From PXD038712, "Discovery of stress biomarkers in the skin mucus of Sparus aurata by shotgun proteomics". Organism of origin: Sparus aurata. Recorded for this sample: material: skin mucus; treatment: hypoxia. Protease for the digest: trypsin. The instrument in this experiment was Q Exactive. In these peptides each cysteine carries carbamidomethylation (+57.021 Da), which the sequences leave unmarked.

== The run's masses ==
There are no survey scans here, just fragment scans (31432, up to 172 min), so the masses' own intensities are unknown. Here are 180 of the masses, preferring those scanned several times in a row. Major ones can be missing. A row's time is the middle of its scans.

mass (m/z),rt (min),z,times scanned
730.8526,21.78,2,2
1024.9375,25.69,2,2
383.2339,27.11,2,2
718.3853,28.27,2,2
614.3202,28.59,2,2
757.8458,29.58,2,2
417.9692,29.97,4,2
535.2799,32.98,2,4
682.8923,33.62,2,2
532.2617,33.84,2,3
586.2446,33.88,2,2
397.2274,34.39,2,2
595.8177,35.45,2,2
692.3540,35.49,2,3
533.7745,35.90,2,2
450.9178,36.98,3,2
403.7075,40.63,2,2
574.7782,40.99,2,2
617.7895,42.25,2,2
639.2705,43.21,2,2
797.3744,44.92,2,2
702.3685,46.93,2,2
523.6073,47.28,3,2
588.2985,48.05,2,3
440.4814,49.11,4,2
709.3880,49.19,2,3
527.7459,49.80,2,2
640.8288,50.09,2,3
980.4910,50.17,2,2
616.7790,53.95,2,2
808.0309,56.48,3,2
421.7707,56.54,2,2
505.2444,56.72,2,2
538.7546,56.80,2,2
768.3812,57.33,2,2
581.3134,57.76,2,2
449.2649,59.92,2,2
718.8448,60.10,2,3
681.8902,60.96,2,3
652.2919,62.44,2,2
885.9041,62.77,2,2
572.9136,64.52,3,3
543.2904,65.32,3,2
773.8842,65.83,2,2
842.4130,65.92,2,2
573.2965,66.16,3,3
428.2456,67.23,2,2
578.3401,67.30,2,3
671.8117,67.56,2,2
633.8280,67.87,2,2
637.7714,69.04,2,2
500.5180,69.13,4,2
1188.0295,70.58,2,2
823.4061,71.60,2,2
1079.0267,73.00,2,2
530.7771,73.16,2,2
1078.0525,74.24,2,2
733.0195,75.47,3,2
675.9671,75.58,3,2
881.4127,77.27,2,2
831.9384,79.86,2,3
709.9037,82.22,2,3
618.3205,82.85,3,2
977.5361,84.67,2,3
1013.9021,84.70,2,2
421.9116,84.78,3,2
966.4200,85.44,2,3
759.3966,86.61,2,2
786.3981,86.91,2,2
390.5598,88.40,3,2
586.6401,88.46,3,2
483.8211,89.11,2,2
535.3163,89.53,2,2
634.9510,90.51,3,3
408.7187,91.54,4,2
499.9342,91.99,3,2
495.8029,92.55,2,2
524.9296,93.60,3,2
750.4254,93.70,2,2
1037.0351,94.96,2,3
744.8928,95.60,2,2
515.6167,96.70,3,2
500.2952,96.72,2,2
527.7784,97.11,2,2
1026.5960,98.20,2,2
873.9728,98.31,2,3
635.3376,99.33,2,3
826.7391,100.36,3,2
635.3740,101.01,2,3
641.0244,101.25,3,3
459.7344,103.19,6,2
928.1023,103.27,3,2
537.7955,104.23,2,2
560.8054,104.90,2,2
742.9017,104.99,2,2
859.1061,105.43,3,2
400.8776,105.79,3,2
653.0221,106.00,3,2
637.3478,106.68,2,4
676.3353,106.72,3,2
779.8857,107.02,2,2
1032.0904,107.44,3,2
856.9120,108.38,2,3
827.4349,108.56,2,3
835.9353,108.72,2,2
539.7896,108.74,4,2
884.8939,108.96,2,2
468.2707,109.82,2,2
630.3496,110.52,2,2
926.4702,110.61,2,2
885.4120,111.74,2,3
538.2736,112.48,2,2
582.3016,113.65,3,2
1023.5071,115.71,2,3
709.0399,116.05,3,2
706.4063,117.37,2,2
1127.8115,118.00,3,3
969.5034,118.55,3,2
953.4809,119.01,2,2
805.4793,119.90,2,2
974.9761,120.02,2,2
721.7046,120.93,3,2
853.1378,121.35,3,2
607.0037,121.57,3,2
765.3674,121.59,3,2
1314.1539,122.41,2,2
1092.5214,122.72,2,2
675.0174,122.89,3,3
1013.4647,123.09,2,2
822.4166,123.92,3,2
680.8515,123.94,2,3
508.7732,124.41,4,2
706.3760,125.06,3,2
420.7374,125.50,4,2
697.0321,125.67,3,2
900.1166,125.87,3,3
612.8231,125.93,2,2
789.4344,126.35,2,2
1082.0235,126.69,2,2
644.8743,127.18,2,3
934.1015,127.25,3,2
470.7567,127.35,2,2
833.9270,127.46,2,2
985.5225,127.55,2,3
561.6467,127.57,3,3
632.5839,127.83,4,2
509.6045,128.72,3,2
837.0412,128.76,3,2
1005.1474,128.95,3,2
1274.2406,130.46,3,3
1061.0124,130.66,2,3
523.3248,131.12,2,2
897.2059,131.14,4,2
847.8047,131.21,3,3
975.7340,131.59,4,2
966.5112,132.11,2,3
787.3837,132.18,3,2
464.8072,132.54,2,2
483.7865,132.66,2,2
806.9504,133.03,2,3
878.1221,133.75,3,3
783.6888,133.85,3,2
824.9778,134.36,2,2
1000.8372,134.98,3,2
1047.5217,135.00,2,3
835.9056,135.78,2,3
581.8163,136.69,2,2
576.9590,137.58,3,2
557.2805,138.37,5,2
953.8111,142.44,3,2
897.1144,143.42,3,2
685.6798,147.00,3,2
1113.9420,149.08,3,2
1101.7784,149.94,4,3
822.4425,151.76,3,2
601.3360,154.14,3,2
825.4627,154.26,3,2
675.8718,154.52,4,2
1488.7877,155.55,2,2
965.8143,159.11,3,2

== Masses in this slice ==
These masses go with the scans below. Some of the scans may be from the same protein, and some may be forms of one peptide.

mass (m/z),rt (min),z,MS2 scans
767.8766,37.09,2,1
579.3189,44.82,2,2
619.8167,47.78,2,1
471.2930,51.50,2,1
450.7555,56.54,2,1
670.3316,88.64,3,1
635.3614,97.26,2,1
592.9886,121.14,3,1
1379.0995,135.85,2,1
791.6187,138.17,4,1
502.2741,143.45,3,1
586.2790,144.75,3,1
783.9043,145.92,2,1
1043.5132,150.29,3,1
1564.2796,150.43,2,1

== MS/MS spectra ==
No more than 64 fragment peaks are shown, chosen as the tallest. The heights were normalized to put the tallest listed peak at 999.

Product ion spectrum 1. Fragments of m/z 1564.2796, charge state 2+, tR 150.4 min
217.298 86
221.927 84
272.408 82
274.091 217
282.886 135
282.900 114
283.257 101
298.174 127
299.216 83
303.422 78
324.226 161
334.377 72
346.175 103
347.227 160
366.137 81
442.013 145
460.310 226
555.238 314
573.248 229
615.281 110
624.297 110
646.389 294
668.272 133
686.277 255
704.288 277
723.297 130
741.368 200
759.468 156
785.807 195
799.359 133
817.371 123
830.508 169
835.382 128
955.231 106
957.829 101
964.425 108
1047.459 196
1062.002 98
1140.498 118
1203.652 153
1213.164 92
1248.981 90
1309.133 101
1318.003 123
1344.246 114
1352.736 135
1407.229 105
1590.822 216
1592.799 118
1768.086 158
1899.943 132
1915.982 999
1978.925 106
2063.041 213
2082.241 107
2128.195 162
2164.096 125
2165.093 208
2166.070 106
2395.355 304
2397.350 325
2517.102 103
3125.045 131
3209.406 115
Peak labels: y3 +LSK at 347.227, y4 +L at 460.310, y5 +W at 646.389, y6 +L at 759.468, y7 +A at 830.508, y11 at 1203.652, y15 at 1590.822, y18 +PDI at 1915.982, y19 +F at 2063.041, y20 +T at 2164.096, b8 at 835.382, b9 +E at 964.425, b6-H2O at 573.248, b7-H2O at 704.288, b8-H2O at 817.371, b10-H2O at 1047.459, internal TML at 346.175, y20 isotope at 2165.093
Hits:
#1 TTSEATMLETFPDINTTANGMAALWLLSK	fairly high
Source protein: Lipoxygenase domain-containing protein (LOC115591220, A0A671X1L3)

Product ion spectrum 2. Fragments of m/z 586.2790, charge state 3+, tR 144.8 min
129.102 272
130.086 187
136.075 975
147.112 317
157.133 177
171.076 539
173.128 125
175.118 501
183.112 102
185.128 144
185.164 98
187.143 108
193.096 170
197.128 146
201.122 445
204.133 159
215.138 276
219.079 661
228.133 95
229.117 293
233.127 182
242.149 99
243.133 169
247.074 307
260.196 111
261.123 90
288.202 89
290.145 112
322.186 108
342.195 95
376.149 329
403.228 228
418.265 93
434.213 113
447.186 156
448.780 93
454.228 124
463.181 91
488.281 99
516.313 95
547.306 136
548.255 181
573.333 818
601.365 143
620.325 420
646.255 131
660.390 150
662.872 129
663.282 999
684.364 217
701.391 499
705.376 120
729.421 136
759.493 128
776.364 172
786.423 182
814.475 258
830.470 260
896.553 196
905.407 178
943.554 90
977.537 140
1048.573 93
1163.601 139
Peak labels: y1 +R at 175.118, y2 +D at 290.145, y3 +I at 403.228, y4 +L at 516.313, y5 +G at 573.333, y6 +Q at 701.391, y7 +L at 814.475, y8 +Y at 977.537, y9 +A at 1048.573, y10 +D at 1163.601, b2 +DM at 247.074, y6-NH3 at 684.364, y6-H2O++ at 342.195, a2 at 219.079, internal PYD at 376.149, internal PYDA at 447.186, internal SPYD at 463.181, imm(Y) at 136.075
Hits:
#1 DMSPYDAYLQGLIDR	high
Source protein: Envoplakin a (evpla, A0A671YGU6)
Likely interfering peptide: RYNNDLELEDAIHTAILTLK/4 at m/z 586.32, with y1 at 147.112, y2 at 260.196, b3 at 434.213, b4 at 548.255, b5 at 663.282, y7 at 759.493, b6 at 776.364, y8 at 896.553, b7 at 905.407

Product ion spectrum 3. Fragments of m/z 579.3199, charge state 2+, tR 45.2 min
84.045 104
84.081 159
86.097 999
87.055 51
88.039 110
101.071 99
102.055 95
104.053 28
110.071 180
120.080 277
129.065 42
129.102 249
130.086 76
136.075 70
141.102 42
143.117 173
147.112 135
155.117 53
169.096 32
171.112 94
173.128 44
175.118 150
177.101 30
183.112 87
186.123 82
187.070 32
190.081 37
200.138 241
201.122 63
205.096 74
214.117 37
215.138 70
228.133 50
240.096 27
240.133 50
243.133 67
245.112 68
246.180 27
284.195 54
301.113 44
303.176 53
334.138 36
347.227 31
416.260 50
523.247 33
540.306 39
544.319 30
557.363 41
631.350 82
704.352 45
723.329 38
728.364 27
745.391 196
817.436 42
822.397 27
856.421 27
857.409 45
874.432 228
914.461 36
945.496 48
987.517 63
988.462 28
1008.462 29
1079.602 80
Peak labels: y1 +R at 175.118, y2 +Q at 303.176, y3 +L at 416.260, y4 +Q at 544.319, y5 +S at 631.350, y6 +N at 745.391, y7 +E at 874.432, y8 +I at 987.517, b2 +GL at 171.112, b3 +I at 284.195, y6-NH3 at 728.364, y7-H2O at 856.421, y7-NH3 at 857.409, a2 at 143.117, imm(E-H2O) at 84.045, imm(L/I) at 86.097, imm(N) at 87.055, imm(Q) at 101.071, imm(E) at 102.055
Hits:
#1 GLIENSQLQR	high
Source protein: Envoplakin a (evpla, A0A671YGU6)

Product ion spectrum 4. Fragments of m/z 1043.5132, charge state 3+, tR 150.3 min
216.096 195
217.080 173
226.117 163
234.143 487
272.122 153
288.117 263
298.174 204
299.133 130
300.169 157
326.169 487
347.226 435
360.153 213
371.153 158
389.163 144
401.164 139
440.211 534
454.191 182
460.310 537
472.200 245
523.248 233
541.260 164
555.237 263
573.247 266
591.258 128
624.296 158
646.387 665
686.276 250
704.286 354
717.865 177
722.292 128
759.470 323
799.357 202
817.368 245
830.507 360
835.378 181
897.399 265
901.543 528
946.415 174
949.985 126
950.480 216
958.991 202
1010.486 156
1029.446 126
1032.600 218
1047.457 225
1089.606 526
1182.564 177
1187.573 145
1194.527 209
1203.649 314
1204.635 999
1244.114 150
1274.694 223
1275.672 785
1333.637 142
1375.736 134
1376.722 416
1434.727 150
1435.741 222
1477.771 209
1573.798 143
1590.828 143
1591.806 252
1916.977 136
Against scan 1, this peptide measures about 0.97 Da heavier. Recurring here: that scan's b8, y3, y4, y5, y6 and y7. Moved by the same mass: scan 1's y11 to 1204.635, y15 to 1591.806, y18 to 1916.977.
Peak labels: y2 +SK at 234.143, y3 +L at 347.226, y4 +L at 460.310, y5 +W at 646.387, y6 +L at 759.470, y7 +A at 830.507, y8 +A at 901.543, y10 +GM at 1089.606, y11 +N(deam) at 1204.635, y12 +A at 1275.672, y13 +T at 1376.722, y14 +T at 1477.771, y15 +N at 1591.806, y18 +PDI at 1916.977, y18++ at 958.991, b6 at 591.258, b7 +M at 722.292, b8 +L at 835.378, y15-H2O at 1573.798, y18-H2O++ at 949.985, y18-NH3++ at 950.480, b3-H2O at 272.122, b4-H2O at 401.164, b5-H2O at 472.200, b6-H2O at 573.247, b7-H2O at 704.286, b8-H2O at 817.368, b9-H2O at 946.415, b10-H2O at 1047.457, b11-H2O at 1194.527, internal NT at 216.096, internal SE at 217.080, internal SEA at 288.117, internal LW at 300.169, internal PDI at 326.169, internal FPD at 360.153, internal TSEA at 389.163, internal PDIN at 440.211, internal PDINT at 541.260
Hits:
#1 TTSEATMLETFPDINTTAN(deam)GMAALWLLSK	high
Source protein: Lipoxygenase domain-containing protein (LOC115591220, A0A671X1L3)

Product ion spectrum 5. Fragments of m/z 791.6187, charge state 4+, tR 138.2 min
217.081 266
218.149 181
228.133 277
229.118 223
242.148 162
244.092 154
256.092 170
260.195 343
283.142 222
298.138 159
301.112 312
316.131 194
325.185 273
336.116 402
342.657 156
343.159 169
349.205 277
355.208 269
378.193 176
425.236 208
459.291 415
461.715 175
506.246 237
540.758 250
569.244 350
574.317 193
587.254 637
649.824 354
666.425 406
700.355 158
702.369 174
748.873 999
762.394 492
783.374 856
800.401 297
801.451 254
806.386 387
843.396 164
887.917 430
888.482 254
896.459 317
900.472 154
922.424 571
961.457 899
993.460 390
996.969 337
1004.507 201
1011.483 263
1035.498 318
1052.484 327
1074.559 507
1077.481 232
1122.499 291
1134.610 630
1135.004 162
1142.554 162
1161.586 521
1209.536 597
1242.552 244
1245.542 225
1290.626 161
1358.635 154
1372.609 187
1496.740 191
Peak labels: y2 +LK at 260.195, y4 +AQ at 459.291, y5 +D at 574.317, y8 +GGL at 801.451, y9 +S at 888.482, y10 +W at 1074.559, y11 +S at 1161.586, y12++ +H at 649.824, y13++ +T at 700.355, y14 +P at 1496.740, y14++ at 748.873, y15++ +D at 806.386, y16++ +Y at 887.917, y17++ +F at 961.457, y18++ +A at 996.969, b5 at 587.254, b6++ +P at 342.657, b7 +V at 783.374, b8 +L at 896.459, b9 +D at 1011.483, b9++ at 506.246, b11 +CA at 1242.552, b5-H2O at 569.244, b12-NH3 at 1372.609, internal GGL at 228.133, internal LD at 229.118, internal QL at 242.148, internal GGLD at 343.159, internal PVLD at 425.236
Hits:
#1 YQHSAPVLDCAFYDPTHSWSGGLDAQLK	high
Source protein: Mitotic checkpoint protein BUB3 (BUB3, A0A671Y7E4)
Likely interfering peptide: DGQPLNM(ox)ILDDGGDLTNMVHAK/3 at m/z 790.71, with y2 at 218.149, b3 at 301.112, y3 at 355.208, y7 at 800.401, y11 at 1142.554

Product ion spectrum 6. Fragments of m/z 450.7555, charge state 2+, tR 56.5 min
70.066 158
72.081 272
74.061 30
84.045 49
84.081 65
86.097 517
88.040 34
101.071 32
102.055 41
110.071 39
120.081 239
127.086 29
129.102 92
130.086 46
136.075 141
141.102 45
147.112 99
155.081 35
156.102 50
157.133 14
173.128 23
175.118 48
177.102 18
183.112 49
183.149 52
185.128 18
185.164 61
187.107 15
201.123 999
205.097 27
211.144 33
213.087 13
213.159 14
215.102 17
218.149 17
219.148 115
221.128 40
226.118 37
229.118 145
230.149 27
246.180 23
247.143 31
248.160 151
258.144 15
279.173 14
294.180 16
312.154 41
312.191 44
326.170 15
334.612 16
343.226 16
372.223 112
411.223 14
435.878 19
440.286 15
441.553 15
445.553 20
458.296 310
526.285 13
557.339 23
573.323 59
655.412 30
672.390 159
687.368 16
Peak labels: y1 +K at 147.112, y2 +T at 248.160, y4 +PI at 458.296, y5 +D at 573.323, y6 +V at 672.390, b2 +DI at 229.118, y1-H2O at 129.102, y1-NH3 at 130.086, y2-H2O at 230.149, y4-H2O at 440.286, a1 at 88.040, a2 at 201.123, internal PI-CO at 183.149, internal IV-CO at 185.164, internal VD-CO at 187.107, internal PI at 211.144, internal DP at 213.087, internal IV at 213.159, internal VD at 215.102, internal PIT-H2O at 294.180, internal VDP at 312.154, internal PIT at 312.191, internal DPI at 326.170, imm(P) at 70.066, imm(V) at 72.081, imm(T) at 74.061, imm(K-NH3) at 84.081, imm(L/I) at 86.097
Hits:
#1 DIVDPITK	high
Source protein: Envoplakin a (evpla, A0A671YGU6)

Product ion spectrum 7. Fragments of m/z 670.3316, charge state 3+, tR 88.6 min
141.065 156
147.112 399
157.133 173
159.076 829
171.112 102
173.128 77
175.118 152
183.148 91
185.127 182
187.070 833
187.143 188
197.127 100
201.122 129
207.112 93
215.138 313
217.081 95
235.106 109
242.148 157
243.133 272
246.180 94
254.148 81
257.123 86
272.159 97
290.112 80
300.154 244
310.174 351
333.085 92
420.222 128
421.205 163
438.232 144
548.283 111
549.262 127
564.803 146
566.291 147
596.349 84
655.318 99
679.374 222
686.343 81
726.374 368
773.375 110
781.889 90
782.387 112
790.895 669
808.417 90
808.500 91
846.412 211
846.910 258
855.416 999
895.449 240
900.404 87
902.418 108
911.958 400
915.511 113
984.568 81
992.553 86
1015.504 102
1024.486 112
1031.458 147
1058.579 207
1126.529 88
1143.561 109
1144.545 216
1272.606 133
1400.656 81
Peak labels: y1 +K at 147.112, y2 +Y at 310.174, y3 +Q at 438.232, y4 +Q at 566.291, y5 +L at 679.374, y6 +E at 808.417, y7 +S at 895.449, y8 +E at 1024.486, y12++ at 726.374, y13++ +E at 790.895, y14++ +E at 855.416, y15++ +L at 911.958, b2 +DA at 187.070, b3 +L at 300.154, y3-H2O at 420.222, y3-NH3 at 421.205, y4-H2O at 548.283, y4-NH3 at 549.262, y13-H2O++ at 781.889, y13-NH3++ at 782.387, y14-H2O++ at 846.412, y14-NH3++ at 846.910, a2 at 159.076, a3 at 272.159, internal AL-CO at 157.133, internal AL at 185.127, internal LT-CO at 187.143, internal LT-H2O at 197.127, internal LT at 215.138, internal ES at 217.081, internal LQ at 242.148, internal LE at 243.133, internal QQ at 257.123
Hits:
#1 DALEEGRLTESELQQYK	high
Source protein: Envoplakin a (evpla, A0A671YGU6)

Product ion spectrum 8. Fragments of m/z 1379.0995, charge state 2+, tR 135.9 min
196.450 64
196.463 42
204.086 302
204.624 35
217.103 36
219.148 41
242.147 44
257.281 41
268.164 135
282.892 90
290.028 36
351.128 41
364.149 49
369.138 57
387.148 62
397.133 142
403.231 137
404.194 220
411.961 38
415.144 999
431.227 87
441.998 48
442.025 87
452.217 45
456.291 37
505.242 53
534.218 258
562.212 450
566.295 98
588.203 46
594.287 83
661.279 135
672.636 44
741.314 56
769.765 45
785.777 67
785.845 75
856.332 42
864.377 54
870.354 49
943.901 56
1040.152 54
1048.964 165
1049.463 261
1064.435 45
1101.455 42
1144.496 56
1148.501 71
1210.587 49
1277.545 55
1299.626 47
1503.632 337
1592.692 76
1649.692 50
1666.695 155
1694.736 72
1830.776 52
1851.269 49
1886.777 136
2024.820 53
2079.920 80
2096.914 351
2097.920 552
Peak labels: y3 +PCK at 404.194, y4 +T at 505.242, y7 +TEE at 864.377, y9 +HF at 1148.501, y10 +E at 1277.545, y12 +PE at 1503.632, y13 +Y at 1666.695, y15 +GY at 1886.777, y15++ at 943.901, y17 +PL at 2096.914, y17++ at 1048.964, b4 at 415.144, b5 +F at 562.212, b6 +V at 661.279, b4-H2O at 397.133, b7-NH3 at 741.314, a4 at 387.148, a5 at 534.218, internal PLG at 268.164, internal TDF at 364.149, internal PLGY at 431.227, internal PLGYY at 594.287, y17++ isotope at 1049.463, y17 isotope at 2097.920
Hits:
#1 (pyro)-QSTDFVPLGYYPEEHFTEETPCK	high
Source protein: Lipoxygenase domain-containing protein (LOC115591220, A0A671X1L3)

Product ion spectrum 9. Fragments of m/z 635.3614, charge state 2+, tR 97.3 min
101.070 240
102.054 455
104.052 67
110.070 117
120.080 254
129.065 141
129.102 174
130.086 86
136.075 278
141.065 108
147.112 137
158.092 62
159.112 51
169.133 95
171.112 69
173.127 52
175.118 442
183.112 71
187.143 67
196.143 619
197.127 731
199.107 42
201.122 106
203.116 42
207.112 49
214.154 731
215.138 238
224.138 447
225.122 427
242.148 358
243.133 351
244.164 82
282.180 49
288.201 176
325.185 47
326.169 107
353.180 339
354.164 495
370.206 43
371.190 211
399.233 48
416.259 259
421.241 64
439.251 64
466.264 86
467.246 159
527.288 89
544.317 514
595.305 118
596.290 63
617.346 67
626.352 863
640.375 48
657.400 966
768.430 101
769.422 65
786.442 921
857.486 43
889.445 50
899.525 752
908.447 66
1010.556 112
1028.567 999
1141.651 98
Peak labels: y1 +R at 175.118, y2 +L at 288.201, y3 +Q at 416.259, y4 +Q at 544.317, y5 +L at 657.400, y6 +E at 786.442, y7 +L at 899.525, y8 +E at 1028.567, y9 +L at 1141.651, b2 +QL at 242.148, b3 +E at 371.190, y1-NH3 at 158.092, y3-NH3 at 399.233, y4-NH3 at 527.288, y5-NH3 at 640.375, y6-H2O at 768.430, y6-NH3 at 769.422, y8-H2O at 1010.556, b2-H2O at 224.138, b2-NH3 at 225.122, b3-H2O at 353.180, b3-NH3 at 354.164, b4-H2O at 466.264, b4-NH3 at 467.246, b5-H2O at 595.305, b5-NH3 at 596.290, a1 at 101.070, a2 at 214.154, precursor-H2O++ at 626.352, internal LE-CO at 215.138, internal LE at 243.133, internal LQQ at 370.206, imm(E) at 102.054
Hits:
#1 QLELELQQLR	high
Source protein: Envoplakin a (evpla, A0A671YGU6)

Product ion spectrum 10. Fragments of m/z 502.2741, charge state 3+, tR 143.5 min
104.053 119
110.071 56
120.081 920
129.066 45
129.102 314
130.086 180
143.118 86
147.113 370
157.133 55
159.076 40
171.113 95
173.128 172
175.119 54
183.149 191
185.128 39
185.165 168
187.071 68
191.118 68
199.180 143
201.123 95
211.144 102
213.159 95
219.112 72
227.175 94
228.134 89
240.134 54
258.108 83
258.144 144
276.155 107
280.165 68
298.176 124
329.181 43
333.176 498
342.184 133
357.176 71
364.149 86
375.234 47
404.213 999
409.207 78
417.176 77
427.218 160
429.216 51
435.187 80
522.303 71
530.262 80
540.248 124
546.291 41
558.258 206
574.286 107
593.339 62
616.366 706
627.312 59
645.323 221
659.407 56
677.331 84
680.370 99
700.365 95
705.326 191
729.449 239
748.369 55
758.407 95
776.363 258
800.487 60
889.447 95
Peak labels: y1 +K at 147.113, y2 +E at 276.155, y3 +G at 333.176, y4 +A at 404.213, y6 +LV at 616.366, y7 +L at 729.449, y8 +A at 800.487, b3 +MPI at 342.184, b4 +S at 429.216, b5 +E at 558.258, b6 +F at 705.326, b7 +A at 776.363, b8 +L at 889.447, y1-H2O at 129.102, y1-NH3 at 130.086, y2-H2O at 258.144, b5-H2O at 540.248, a5 at 530.262, a6 at 677.331, a7 at 748.369, internal AG at 129.066, internal VA-CO at 143.118, internal AL-CO at 157.133, internal GE-CO at 159.076, internal VA at 171.113, internal IS-CO at 173.128, internal PI-CO at 183.149, internal AL at 185.128, internal LV-CO at 185.165, internal GE at 187.071, internal FA-CO at 191.118, internal LL-CO at 199.180, internal IS at 201.123, internal PI at 211.144, internal LV at 213.159, internal FA at 219.112, internal LL at 227.175, internal VAG at 228.134, internal AGE at 258.108, internal PIS-H2O at 280.165, internal PIS at 298.176, internal VAGE at 357.176, internal SEF at 364.149, internal PISE at 427.218, internal SEFA at 435.187, internal PISEF at 574.286, internal PISEFA at 645.323, imm(M) at 104.053, imm(F) at 120.081
Hits:
#1 MPISEFALLVAGEK	high
Source protein: Envoplakin a (evpla, A0A671YGU6)

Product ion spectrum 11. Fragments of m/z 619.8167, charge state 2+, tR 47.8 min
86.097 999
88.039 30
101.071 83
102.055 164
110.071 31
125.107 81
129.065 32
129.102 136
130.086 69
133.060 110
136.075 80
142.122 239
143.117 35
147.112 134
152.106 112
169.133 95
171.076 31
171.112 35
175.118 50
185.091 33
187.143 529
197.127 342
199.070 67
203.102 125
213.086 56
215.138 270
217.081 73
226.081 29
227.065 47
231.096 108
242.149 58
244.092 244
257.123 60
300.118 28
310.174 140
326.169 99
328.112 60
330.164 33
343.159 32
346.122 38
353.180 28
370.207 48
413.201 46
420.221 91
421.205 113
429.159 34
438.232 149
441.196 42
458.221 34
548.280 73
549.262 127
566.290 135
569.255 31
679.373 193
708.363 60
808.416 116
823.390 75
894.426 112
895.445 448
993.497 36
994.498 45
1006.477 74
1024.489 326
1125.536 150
Against scan 7, the neutral mass is about 770.35 Da lighter. Shared peaks include scan 7's y1, y2, y3, y4, y5, y6, y7 and y8.
Peak labels: y1 +K at 147.112, y2 +Y at 310.174, y3 +Q at 438.232, y4 +Q at 566.290, y5 +L at 679.373, y6 +E at 808.416, y7 +S at 895.445, y8 +E at 1024.489, y9 +T at 1125.536, b2 +LT at 215.138, y1-H2O at 129.102, y1-NH3 at 130.086, y3-H2O at 420.221, y3-NH3 at 421.205, y4-H2O at 548.280, y4-NH3 at 549.262, y8-H2O at 1006.477, b2-H2O at 197.127, b3-H2O at 326.169, b4-H2O at 413.201, a2 at 187.143, internal ES-H2O at 199.070, internal TE-CO at 203.102, internal TE-H2O at 213.086, internal ES at 217.081, internal TE at 231.096, internal LQ at 242.149, internal QQ at 257.123, internal ESE-H2O at 328.112, internal SEL at 330.164, internal ESE at 346.122, internal LQQ at 370.207, internal SELQ at 458.221, imm(L/I) at 86.097, imm(Q) at 101.071, imm(E) at 102.055, imm(Y) at 136.075
Hits:
#1 LTESELQQYK	high
Source protein: Envoplakin a (evpla, A0A671YGU6)

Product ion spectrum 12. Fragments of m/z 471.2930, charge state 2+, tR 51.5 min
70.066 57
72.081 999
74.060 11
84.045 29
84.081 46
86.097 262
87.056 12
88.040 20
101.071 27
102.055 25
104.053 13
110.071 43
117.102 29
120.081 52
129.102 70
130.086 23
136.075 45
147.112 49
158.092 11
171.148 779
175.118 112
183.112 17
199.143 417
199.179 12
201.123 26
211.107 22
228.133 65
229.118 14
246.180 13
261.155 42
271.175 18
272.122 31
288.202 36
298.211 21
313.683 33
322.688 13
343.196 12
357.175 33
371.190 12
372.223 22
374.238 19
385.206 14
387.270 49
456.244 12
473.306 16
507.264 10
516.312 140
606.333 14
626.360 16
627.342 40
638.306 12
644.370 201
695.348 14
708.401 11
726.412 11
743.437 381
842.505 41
Peak labels: y1 +R at 175.118, y2 +L at 288.202, y3 +V at 387.270, y4 +E at 516.312, y5 +Q at 644.370, y5++ at 322.688, y6 +V at 743.437, y6++ at 372.223, y7 +V at 842.505, b2 +VV at 199.143, b3 +V at 298.211, y1-NH3 at 158.092, y2-NH3 at 271.175, y5-H2O at 626.360, y5-NH3 at 627.342, y5-H2O++ at 313.683, y6-NH3 at 726.412, a2 at 171.148, internal EV-CO at 201.123, internal EV-H2O at 211.107, internal VQ at 228.133, internal EV at 229.118, internal VQE at 357.175, internal VVQE at 456.244, imm(V) at 72.081, imm(E-H2O) at 84.045, imm(L/I) at 86.097, imm(Q) at 101.071, imm(E) at 102.055
Hits:
#1 VVVQEVLR	high
Source protein: Envoplakin a (evpla, A0A671YGU6)

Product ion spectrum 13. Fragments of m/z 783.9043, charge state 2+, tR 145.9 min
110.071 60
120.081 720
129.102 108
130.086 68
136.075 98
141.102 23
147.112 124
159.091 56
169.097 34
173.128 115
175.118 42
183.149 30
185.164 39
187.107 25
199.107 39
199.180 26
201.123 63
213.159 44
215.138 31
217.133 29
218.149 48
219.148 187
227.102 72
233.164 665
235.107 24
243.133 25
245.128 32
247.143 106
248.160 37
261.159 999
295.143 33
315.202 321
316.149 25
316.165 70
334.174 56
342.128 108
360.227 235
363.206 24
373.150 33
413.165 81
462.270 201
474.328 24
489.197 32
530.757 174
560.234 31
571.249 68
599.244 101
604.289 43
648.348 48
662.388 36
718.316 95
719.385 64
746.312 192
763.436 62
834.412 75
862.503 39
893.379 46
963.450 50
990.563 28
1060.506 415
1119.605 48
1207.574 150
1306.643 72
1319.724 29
Peak labels: y1 +K at 147.112, y2 +A at 218.149, y3 +P at 315.202, y4 +F at 462.270, y5 +W at 648.348, y6 +A at 719.385, y7 +D at 834.412, y8 +E at 963.450, y9 +P at 1060.506, y9++ at 530.757, y10 +F at 1207.574, y10++ at 604.289, y11 +V at 1306.643, b2 +FL at 261.159, b3 +V at 360.227, y1-H2O at 129.102, y1-NH3 at 130.086, y2-NH3 at 201.123, a2 at 233.164, internal PA-CO at 141.102, internal PA at 169.097, internal LV-CO at 185.164, internal PE-CO at 199.107, internal LV at 213.159, internal FP-CO at 217.133, internal PE at 227.102, internal FP at 245.128, internal FPA at 316.165, internal PED at 342.128, internal DAW at 373.150, internal PEDA at 413.165, internal FPED at 489.197, internal PEDAW at 599.244, internal PEDAWF at 746.312, imm(F) at 120.081, imm(W) at 159.091
Hits:
#1 FLVFPEDAWFPAK	high
Source protein: Lipoxygenase domain-containing protein (LOC115591220, A0A671X1L3)
Likely interfering peptide: VFSIEQVTGMLLTK/2 at m/z 783.43, with b2 at 247.143, y2 at 248.160, b3 at 334.174, y4 at 474.328, y6 at 662.388, y7 at 763.436, y8 at 862.503, y9 at 990.563, y10 at 1119.605, y12 at 1319.724

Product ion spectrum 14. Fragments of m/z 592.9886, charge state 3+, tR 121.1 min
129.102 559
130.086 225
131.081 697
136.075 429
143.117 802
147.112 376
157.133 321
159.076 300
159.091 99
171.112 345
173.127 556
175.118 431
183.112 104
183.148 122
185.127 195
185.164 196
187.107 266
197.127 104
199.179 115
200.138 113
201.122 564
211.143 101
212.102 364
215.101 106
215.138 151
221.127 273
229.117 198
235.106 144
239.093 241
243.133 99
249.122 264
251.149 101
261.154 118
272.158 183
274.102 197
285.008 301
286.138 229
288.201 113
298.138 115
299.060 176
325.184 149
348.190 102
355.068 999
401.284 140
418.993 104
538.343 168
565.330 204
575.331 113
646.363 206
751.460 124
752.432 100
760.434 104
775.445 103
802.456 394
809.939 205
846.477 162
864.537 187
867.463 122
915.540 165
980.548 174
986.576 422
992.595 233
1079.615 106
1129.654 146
Peak labels: y1 +R at 175.118, y2 +L at 288.201, y3 +L at 401.284, y4 +H at 538.343, y6 +NV at 751.460, y7 +L at 864.537, y8 +Q at 992.595, y9 +H at 1129.654, y9++ at 565.330, y12++ +FNL at 752.432, y13++ +D at 809.939, b2 +SA at 159.076, b3 +D at 274.102, a2 at 131.081
Hits:
#1 SADFNLHQLNVHLLR	high
Source protein: Lipoxygenase domain-containing protein (LOC115591220, A0A671X1L3)

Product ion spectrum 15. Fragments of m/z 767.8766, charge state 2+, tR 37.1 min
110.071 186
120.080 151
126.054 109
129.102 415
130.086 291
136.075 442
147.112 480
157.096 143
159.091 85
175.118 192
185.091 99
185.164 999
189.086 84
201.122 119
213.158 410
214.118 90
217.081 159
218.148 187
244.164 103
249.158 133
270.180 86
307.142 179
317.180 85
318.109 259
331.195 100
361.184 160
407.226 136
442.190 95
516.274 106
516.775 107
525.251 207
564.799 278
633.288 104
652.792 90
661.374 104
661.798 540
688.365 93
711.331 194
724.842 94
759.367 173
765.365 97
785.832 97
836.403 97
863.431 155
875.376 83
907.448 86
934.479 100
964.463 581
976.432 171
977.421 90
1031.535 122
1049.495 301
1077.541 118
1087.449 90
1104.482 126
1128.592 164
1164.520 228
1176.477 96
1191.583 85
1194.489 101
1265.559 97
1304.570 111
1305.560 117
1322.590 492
Peak labels: y1 +K at 147.112, y2 +A at 218.148, y5 +RTW at 661.374, y7 +SD at 863.431, y9 +GE at 1049.495, y9++ at 525.251, y10 +D at 1164.520, y11 +T at 1265.559, y11++ at 633.288, y12 +G at 1322.590, y12++ at 661.798, y13++ +V at 711.331, b2 +LV at 213.158, b3 +G at 270.180, y1-H2O at 129.102, y1-NH3 at 130.086, y2-NH3 at 201.122, y12-H2O at 1304.570, y12-NH3 at 1305.560, y12-H2O++ at 652.792, a2 at 185.164, precursor-NH3++ at 759.367, internal VG at 157.096, internal TD-CO at 189.086, internal TD at 217.081, imm(W) at 159.091
Hits:
#1 LVGTDGESDRTWAK	high
Source protein: Lipoxygenase domain-containing protein (LOC115591220, A0A671X1L3)
Likely interfering peptide: SSGLNIGAASGAQSTSK/2 at m/z 768.39, with y8 at 765.365, y9 at 836.403, y10 at 907.448, y11 at 964.463, y12 at 1077.541, y13 at 1191.583

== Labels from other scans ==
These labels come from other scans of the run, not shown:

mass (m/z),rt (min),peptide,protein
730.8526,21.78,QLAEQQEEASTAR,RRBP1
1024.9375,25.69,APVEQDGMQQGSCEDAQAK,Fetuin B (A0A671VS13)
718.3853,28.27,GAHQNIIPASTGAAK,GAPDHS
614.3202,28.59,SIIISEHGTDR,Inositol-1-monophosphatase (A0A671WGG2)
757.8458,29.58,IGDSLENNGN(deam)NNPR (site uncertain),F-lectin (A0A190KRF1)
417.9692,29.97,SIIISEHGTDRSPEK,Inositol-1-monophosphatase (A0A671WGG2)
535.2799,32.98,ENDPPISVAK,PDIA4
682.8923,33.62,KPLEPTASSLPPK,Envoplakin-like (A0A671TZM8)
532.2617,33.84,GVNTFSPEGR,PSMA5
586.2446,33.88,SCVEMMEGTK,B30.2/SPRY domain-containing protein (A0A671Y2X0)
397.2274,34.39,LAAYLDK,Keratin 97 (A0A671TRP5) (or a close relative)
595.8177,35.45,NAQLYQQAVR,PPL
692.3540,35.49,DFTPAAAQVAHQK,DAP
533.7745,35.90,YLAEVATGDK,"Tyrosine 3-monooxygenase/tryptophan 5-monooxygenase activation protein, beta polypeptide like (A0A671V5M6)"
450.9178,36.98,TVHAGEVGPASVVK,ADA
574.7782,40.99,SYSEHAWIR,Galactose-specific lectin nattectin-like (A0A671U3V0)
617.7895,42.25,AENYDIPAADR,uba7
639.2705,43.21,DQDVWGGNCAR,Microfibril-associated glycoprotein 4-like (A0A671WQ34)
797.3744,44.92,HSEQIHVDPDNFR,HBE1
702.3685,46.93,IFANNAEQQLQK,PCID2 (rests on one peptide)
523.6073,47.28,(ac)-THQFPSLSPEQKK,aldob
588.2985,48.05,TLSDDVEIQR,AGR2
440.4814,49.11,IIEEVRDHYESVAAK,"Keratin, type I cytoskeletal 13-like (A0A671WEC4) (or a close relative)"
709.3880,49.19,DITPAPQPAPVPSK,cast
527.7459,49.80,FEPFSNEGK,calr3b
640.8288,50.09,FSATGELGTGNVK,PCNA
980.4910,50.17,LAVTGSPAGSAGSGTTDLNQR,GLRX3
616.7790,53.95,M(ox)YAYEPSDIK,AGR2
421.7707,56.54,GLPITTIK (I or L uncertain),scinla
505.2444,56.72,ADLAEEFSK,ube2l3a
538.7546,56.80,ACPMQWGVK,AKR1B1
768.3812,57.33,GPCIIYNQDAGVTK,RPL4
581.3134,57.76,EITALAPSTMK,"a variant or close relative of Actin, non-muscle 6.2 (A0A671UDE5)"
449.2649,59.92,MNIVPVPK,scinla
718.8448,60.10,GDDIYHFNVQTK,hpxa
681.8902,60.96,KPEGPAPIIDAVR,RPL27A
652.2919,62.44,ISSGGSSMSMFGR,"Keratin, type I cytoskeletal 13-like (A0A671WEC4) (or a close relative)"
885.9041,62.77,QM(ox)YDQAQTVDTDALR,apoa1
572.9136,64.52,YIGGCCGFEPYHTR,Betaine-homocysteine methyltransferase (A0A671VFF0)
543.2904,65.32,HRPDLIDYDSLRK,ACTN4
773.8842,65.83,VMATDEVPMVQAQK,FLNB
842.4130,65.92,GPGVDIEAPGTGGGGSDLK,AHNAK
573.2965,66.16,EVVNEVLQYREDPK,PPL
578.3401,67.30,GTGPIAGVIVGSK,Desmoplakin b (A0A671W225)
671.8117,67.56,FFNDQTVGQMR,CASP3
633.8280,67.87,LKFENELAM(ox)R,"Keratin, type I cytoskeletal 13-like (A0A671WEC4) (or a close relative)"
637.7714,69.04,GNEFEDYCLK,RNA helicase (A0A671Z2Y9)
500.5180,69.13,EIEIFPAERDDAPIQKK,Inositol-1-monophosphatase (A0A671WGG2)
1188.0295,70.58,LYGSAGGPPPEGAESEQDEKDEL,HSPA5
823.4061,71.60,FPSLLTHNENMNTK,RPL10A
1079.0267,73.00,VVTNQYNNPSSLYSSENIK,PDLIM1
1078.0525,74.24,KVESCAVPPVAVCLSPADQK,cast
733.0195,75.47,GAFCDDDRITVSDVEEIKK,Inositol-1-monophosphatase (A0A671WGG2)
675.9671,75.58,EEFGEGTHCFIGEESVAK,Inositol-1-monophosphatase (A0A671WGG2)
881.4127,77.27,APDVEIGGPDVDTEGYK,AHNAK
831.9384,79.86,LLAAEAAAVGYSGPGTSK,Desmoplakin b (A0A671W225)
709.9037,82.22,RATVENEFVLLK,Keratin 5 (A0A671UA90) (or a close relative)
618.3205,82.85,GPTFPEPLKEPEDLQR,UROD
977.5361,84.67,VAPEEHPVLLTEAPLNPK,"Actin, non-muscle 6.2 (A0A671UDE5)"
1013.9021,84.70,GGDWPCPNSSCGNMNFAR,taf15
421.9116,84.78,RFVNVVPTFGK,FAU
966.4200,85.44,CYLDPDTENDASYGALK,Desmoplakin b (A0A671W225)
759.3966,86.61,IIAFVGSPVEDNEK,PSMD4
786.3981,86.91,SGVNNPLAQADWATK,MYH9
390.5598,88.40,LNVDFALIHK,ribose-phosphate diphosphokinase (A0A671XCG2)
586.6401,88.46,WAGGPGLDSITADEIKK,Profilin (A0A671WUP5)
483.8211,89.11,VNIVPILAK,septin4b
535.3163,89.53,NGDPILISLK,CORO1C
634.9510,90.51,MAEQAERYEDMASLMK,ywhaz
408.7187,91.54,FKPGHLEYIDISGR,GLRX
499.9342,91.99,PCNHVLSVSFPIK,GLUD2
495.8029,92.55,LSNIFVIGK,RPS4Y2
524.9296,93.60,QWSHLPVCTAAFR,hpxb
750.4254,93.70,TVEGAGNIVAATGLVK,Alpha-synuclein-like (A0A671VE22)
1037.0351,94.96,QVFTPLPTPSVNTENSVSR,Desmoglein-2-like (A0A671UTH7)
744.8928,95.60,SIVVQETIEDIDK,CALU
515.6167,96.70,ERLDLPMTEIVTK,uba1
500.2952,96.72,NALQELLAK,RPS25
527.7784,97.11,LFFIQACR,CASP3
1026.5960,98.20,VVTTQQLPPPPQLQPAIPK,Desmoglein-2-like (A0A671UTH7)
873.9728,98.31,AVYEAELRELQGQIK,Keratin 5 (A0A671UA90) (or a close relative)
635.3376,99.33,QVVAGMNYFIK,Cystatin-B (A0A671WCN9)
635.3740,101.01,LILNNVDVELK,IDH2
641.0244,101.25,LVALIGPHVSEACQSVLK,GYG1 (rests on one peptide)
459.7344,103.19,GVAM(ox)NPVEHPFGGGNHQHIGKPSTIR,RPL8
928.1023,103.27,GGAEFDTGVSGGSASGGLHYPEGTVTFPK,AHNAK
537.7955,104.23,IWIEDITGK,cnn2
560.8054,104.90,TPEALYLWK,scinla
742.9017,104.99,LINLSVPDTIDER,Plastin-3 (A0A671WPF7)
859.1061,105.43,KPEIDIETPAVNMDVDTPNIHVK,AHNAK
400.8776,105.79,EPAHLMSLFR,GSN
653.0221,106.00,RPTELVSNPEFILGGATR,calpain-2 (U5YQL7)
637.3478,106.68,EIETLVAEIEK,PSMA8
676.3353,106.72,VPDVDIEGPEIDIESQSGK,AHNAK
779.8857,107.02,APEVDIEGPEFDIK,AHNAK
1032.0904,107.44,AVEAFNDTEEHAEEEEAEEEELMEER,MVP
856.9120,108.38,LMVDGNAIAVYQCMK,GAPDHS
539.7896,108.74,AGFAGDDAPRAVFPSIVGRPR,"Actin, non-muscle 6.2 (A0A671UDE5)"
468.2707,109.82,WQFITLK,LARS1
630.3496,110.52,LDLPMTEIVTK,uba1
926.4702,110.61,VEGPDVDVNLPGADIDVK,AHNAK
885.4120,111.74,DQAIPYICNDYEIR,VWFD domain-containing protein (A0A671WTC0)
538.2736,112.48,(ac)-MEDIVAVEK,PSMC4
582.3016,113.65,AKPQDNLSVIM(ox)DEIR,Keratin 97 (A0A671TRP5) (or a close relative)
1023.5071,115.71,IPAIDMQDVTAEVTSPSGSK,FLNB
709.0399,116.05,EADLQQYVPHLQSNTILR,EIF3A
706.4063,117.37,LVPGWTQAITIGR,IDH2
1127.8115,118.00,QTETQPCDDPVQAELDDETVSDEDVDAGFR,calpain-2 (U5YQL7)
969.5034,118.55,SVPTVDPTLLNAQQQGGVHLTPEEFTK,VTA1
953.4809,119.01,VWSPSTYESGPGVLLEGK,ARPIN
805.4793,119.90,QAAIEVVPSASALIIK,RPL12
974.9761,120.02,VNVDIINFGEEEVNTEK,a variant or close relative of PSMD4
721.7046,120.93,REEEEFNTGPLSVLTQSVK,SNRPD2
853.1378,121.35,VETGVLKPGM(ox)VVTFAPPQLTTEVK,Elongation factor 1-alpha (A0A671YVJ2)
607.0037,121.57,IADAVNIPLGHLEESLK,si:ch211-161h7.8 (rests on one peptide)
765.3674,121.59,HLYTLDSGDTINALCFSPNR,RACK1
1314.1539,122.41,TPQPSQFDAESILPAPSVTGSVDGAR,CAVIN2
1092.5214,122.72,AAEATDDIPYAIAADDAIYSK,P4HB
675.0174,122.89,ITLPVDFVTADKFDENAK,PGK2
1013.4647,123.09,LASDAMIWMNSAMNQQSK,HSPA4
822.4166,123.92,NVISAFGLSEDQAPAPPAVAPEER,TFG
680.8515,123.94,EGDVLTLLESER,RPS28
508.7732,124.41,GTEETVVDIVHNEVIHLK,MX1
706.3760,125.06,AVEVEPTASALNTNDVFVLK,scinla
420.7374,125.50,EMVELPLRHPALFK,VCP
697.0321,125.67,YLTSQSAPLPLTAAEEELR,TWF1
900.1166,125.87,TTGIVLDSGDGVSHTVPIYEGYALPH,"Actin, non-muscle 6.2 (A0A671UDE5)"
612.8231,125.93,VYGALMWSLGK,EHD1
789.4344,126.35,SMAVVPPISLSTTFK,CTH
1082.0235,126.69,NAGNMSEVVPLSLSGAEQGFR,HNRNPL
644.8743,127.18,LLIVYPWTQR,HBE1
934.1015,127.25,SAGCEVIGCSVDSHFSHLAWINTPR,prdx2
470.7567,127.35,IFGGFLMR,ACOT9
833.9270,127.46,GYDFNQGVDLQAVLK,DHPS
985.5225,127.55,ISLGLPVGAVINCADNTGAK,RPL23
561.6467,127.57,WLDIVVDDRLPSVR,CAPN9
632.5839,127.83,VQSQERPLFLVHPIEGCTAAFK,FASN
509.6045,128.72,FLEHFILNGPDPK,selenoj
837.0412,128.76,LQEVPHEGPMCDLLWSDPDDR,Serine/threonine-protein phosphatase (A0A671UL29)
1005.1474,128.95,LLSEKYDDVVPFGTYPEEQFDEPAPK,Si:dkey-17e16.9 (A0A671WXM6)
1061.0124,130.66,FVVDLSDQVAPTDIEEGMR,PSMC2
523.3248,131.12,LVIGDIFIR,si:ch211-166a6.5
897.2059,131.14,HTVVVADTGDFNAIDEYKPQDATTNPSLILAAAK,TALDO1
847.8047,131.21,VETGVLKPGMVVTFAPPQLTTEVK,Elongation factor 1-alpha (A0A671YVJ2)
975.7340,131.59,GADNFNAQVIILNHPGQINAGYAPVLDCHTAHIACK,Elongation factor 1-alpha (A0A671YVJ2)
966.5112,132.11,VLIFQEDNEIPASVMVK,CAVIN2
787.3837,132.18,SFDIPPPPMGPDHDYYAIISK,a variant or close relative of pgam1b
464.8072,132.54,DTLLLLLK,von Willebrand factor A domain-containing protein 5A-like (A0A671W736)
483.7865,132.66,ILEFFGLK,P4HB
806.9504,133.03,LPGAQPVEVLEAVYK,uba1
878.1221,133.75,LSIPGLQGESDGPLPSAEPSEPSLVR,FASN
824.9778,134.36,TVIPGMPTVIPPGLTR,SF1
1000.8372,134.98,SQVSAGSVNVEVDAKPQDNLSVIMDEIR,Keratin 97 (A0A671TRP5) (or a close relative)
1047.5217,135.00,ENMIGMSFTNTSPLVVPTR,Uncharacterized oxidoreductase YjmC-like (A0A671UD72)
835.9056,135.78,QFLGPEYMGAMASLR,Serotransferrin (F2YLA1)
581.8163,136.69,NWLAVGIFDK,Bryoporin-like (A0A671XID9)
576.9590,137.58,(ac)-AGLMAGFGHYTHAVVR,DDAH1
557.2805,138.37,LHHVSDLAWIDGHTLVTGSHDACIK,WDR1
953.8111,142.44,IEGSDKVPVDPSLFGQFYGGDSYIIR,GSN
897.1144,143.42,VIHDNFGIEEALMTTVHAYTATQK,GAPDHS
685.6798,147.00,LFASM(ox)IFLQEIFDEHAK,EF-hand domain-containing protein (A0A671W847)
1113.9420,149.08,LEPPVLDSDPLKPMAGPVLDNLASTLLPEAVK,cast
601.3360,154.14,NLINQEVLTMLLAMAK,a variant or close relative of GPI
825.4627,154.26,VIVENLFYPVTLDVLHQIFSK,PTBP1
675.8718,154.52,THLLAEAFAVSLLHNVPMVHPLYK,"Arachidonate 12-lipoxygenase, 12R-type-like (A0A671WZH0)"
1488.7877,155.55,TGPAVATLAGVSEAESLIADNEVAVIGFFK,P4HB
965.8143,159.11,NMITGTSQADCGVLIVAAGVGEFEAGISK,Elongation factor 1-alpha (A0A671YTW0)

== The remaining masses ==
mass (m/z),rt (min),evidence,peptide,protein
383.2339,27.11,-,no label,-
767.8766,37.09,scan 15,LVGTDGESDRTWAK,Lipoxygenase domain-containing protein (A0A671X1L3)
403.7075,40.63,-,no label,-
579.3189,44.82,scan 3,GLIENSQLQR,evpla
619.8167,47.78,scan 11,LTESELQQYK,evpla
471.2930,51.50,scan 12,VVVQEVLR,evpla
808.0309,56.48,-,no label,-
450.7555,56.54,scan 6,DIVDPITK,evpla
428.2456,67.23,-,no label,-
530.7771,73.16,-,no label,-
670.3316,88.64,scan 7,DALEEGRLTESELQQYK,evpla
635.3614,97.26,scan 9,QLELELQQLR,evpla
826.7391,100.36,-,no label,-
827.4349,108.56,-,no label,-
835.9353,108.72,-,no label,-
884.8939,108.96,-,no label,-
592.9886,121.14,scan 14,SADFNLHQLNVHLLR,Lipoxygenase domain-containing protein (A0A671X1L3)
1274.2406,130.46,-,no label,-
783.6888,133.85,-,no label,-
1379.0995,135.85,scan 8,(pyro)-QSTDFVPLGYYPEEHFTEETPCK,Lipoxygenase domain-containing protein (A0A671X1L3)
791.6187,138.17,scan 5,YQHSAPVLDCAFYDPTHSWSGGLDAQLK,BUB3
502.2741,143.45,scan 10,MPISEFALLVAGEK,evpla
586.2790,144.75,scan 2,DMSPYDAYLQGLIDR,evpla
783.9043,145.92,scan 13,FLVFPEDAWFPAK,Lipoxygenase domain-containing protein (A0A671X1L3)
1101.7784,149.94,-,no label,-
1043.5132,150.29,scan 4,TTSEATMLETFPDINTTAN(deam)GMAALWLLSK,Lipoxygenase domain-containing protein (A0A671X1L3)
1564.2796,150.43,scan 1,TTSEATMLETFPDINTTANGMAALWLLSK,Lipoxygenase domain-containing protein (A0A671X1L3)
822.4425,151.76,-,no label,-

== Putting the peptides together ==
- Scans 1, 4, 8, 13, 14 and 15: 5 peptides of Lipoxygenase domain-containing protein (LOC115591220, A0A671X1L3). These scans cover residues 26-39, 73-85, 295-309 and 517-568 of its 609 residues.
- Scans 2, 3, 6, 7, 9, 10, 11 and 12: 8 peptides of Envoplakin a (evpla, A0A671YGU6). These scans cover residues 1343-1350, 1377-1386, 1668-1682, 1723-1739, 1743-1756, 1845-1854 and 1940-1947 of its 1991 residues.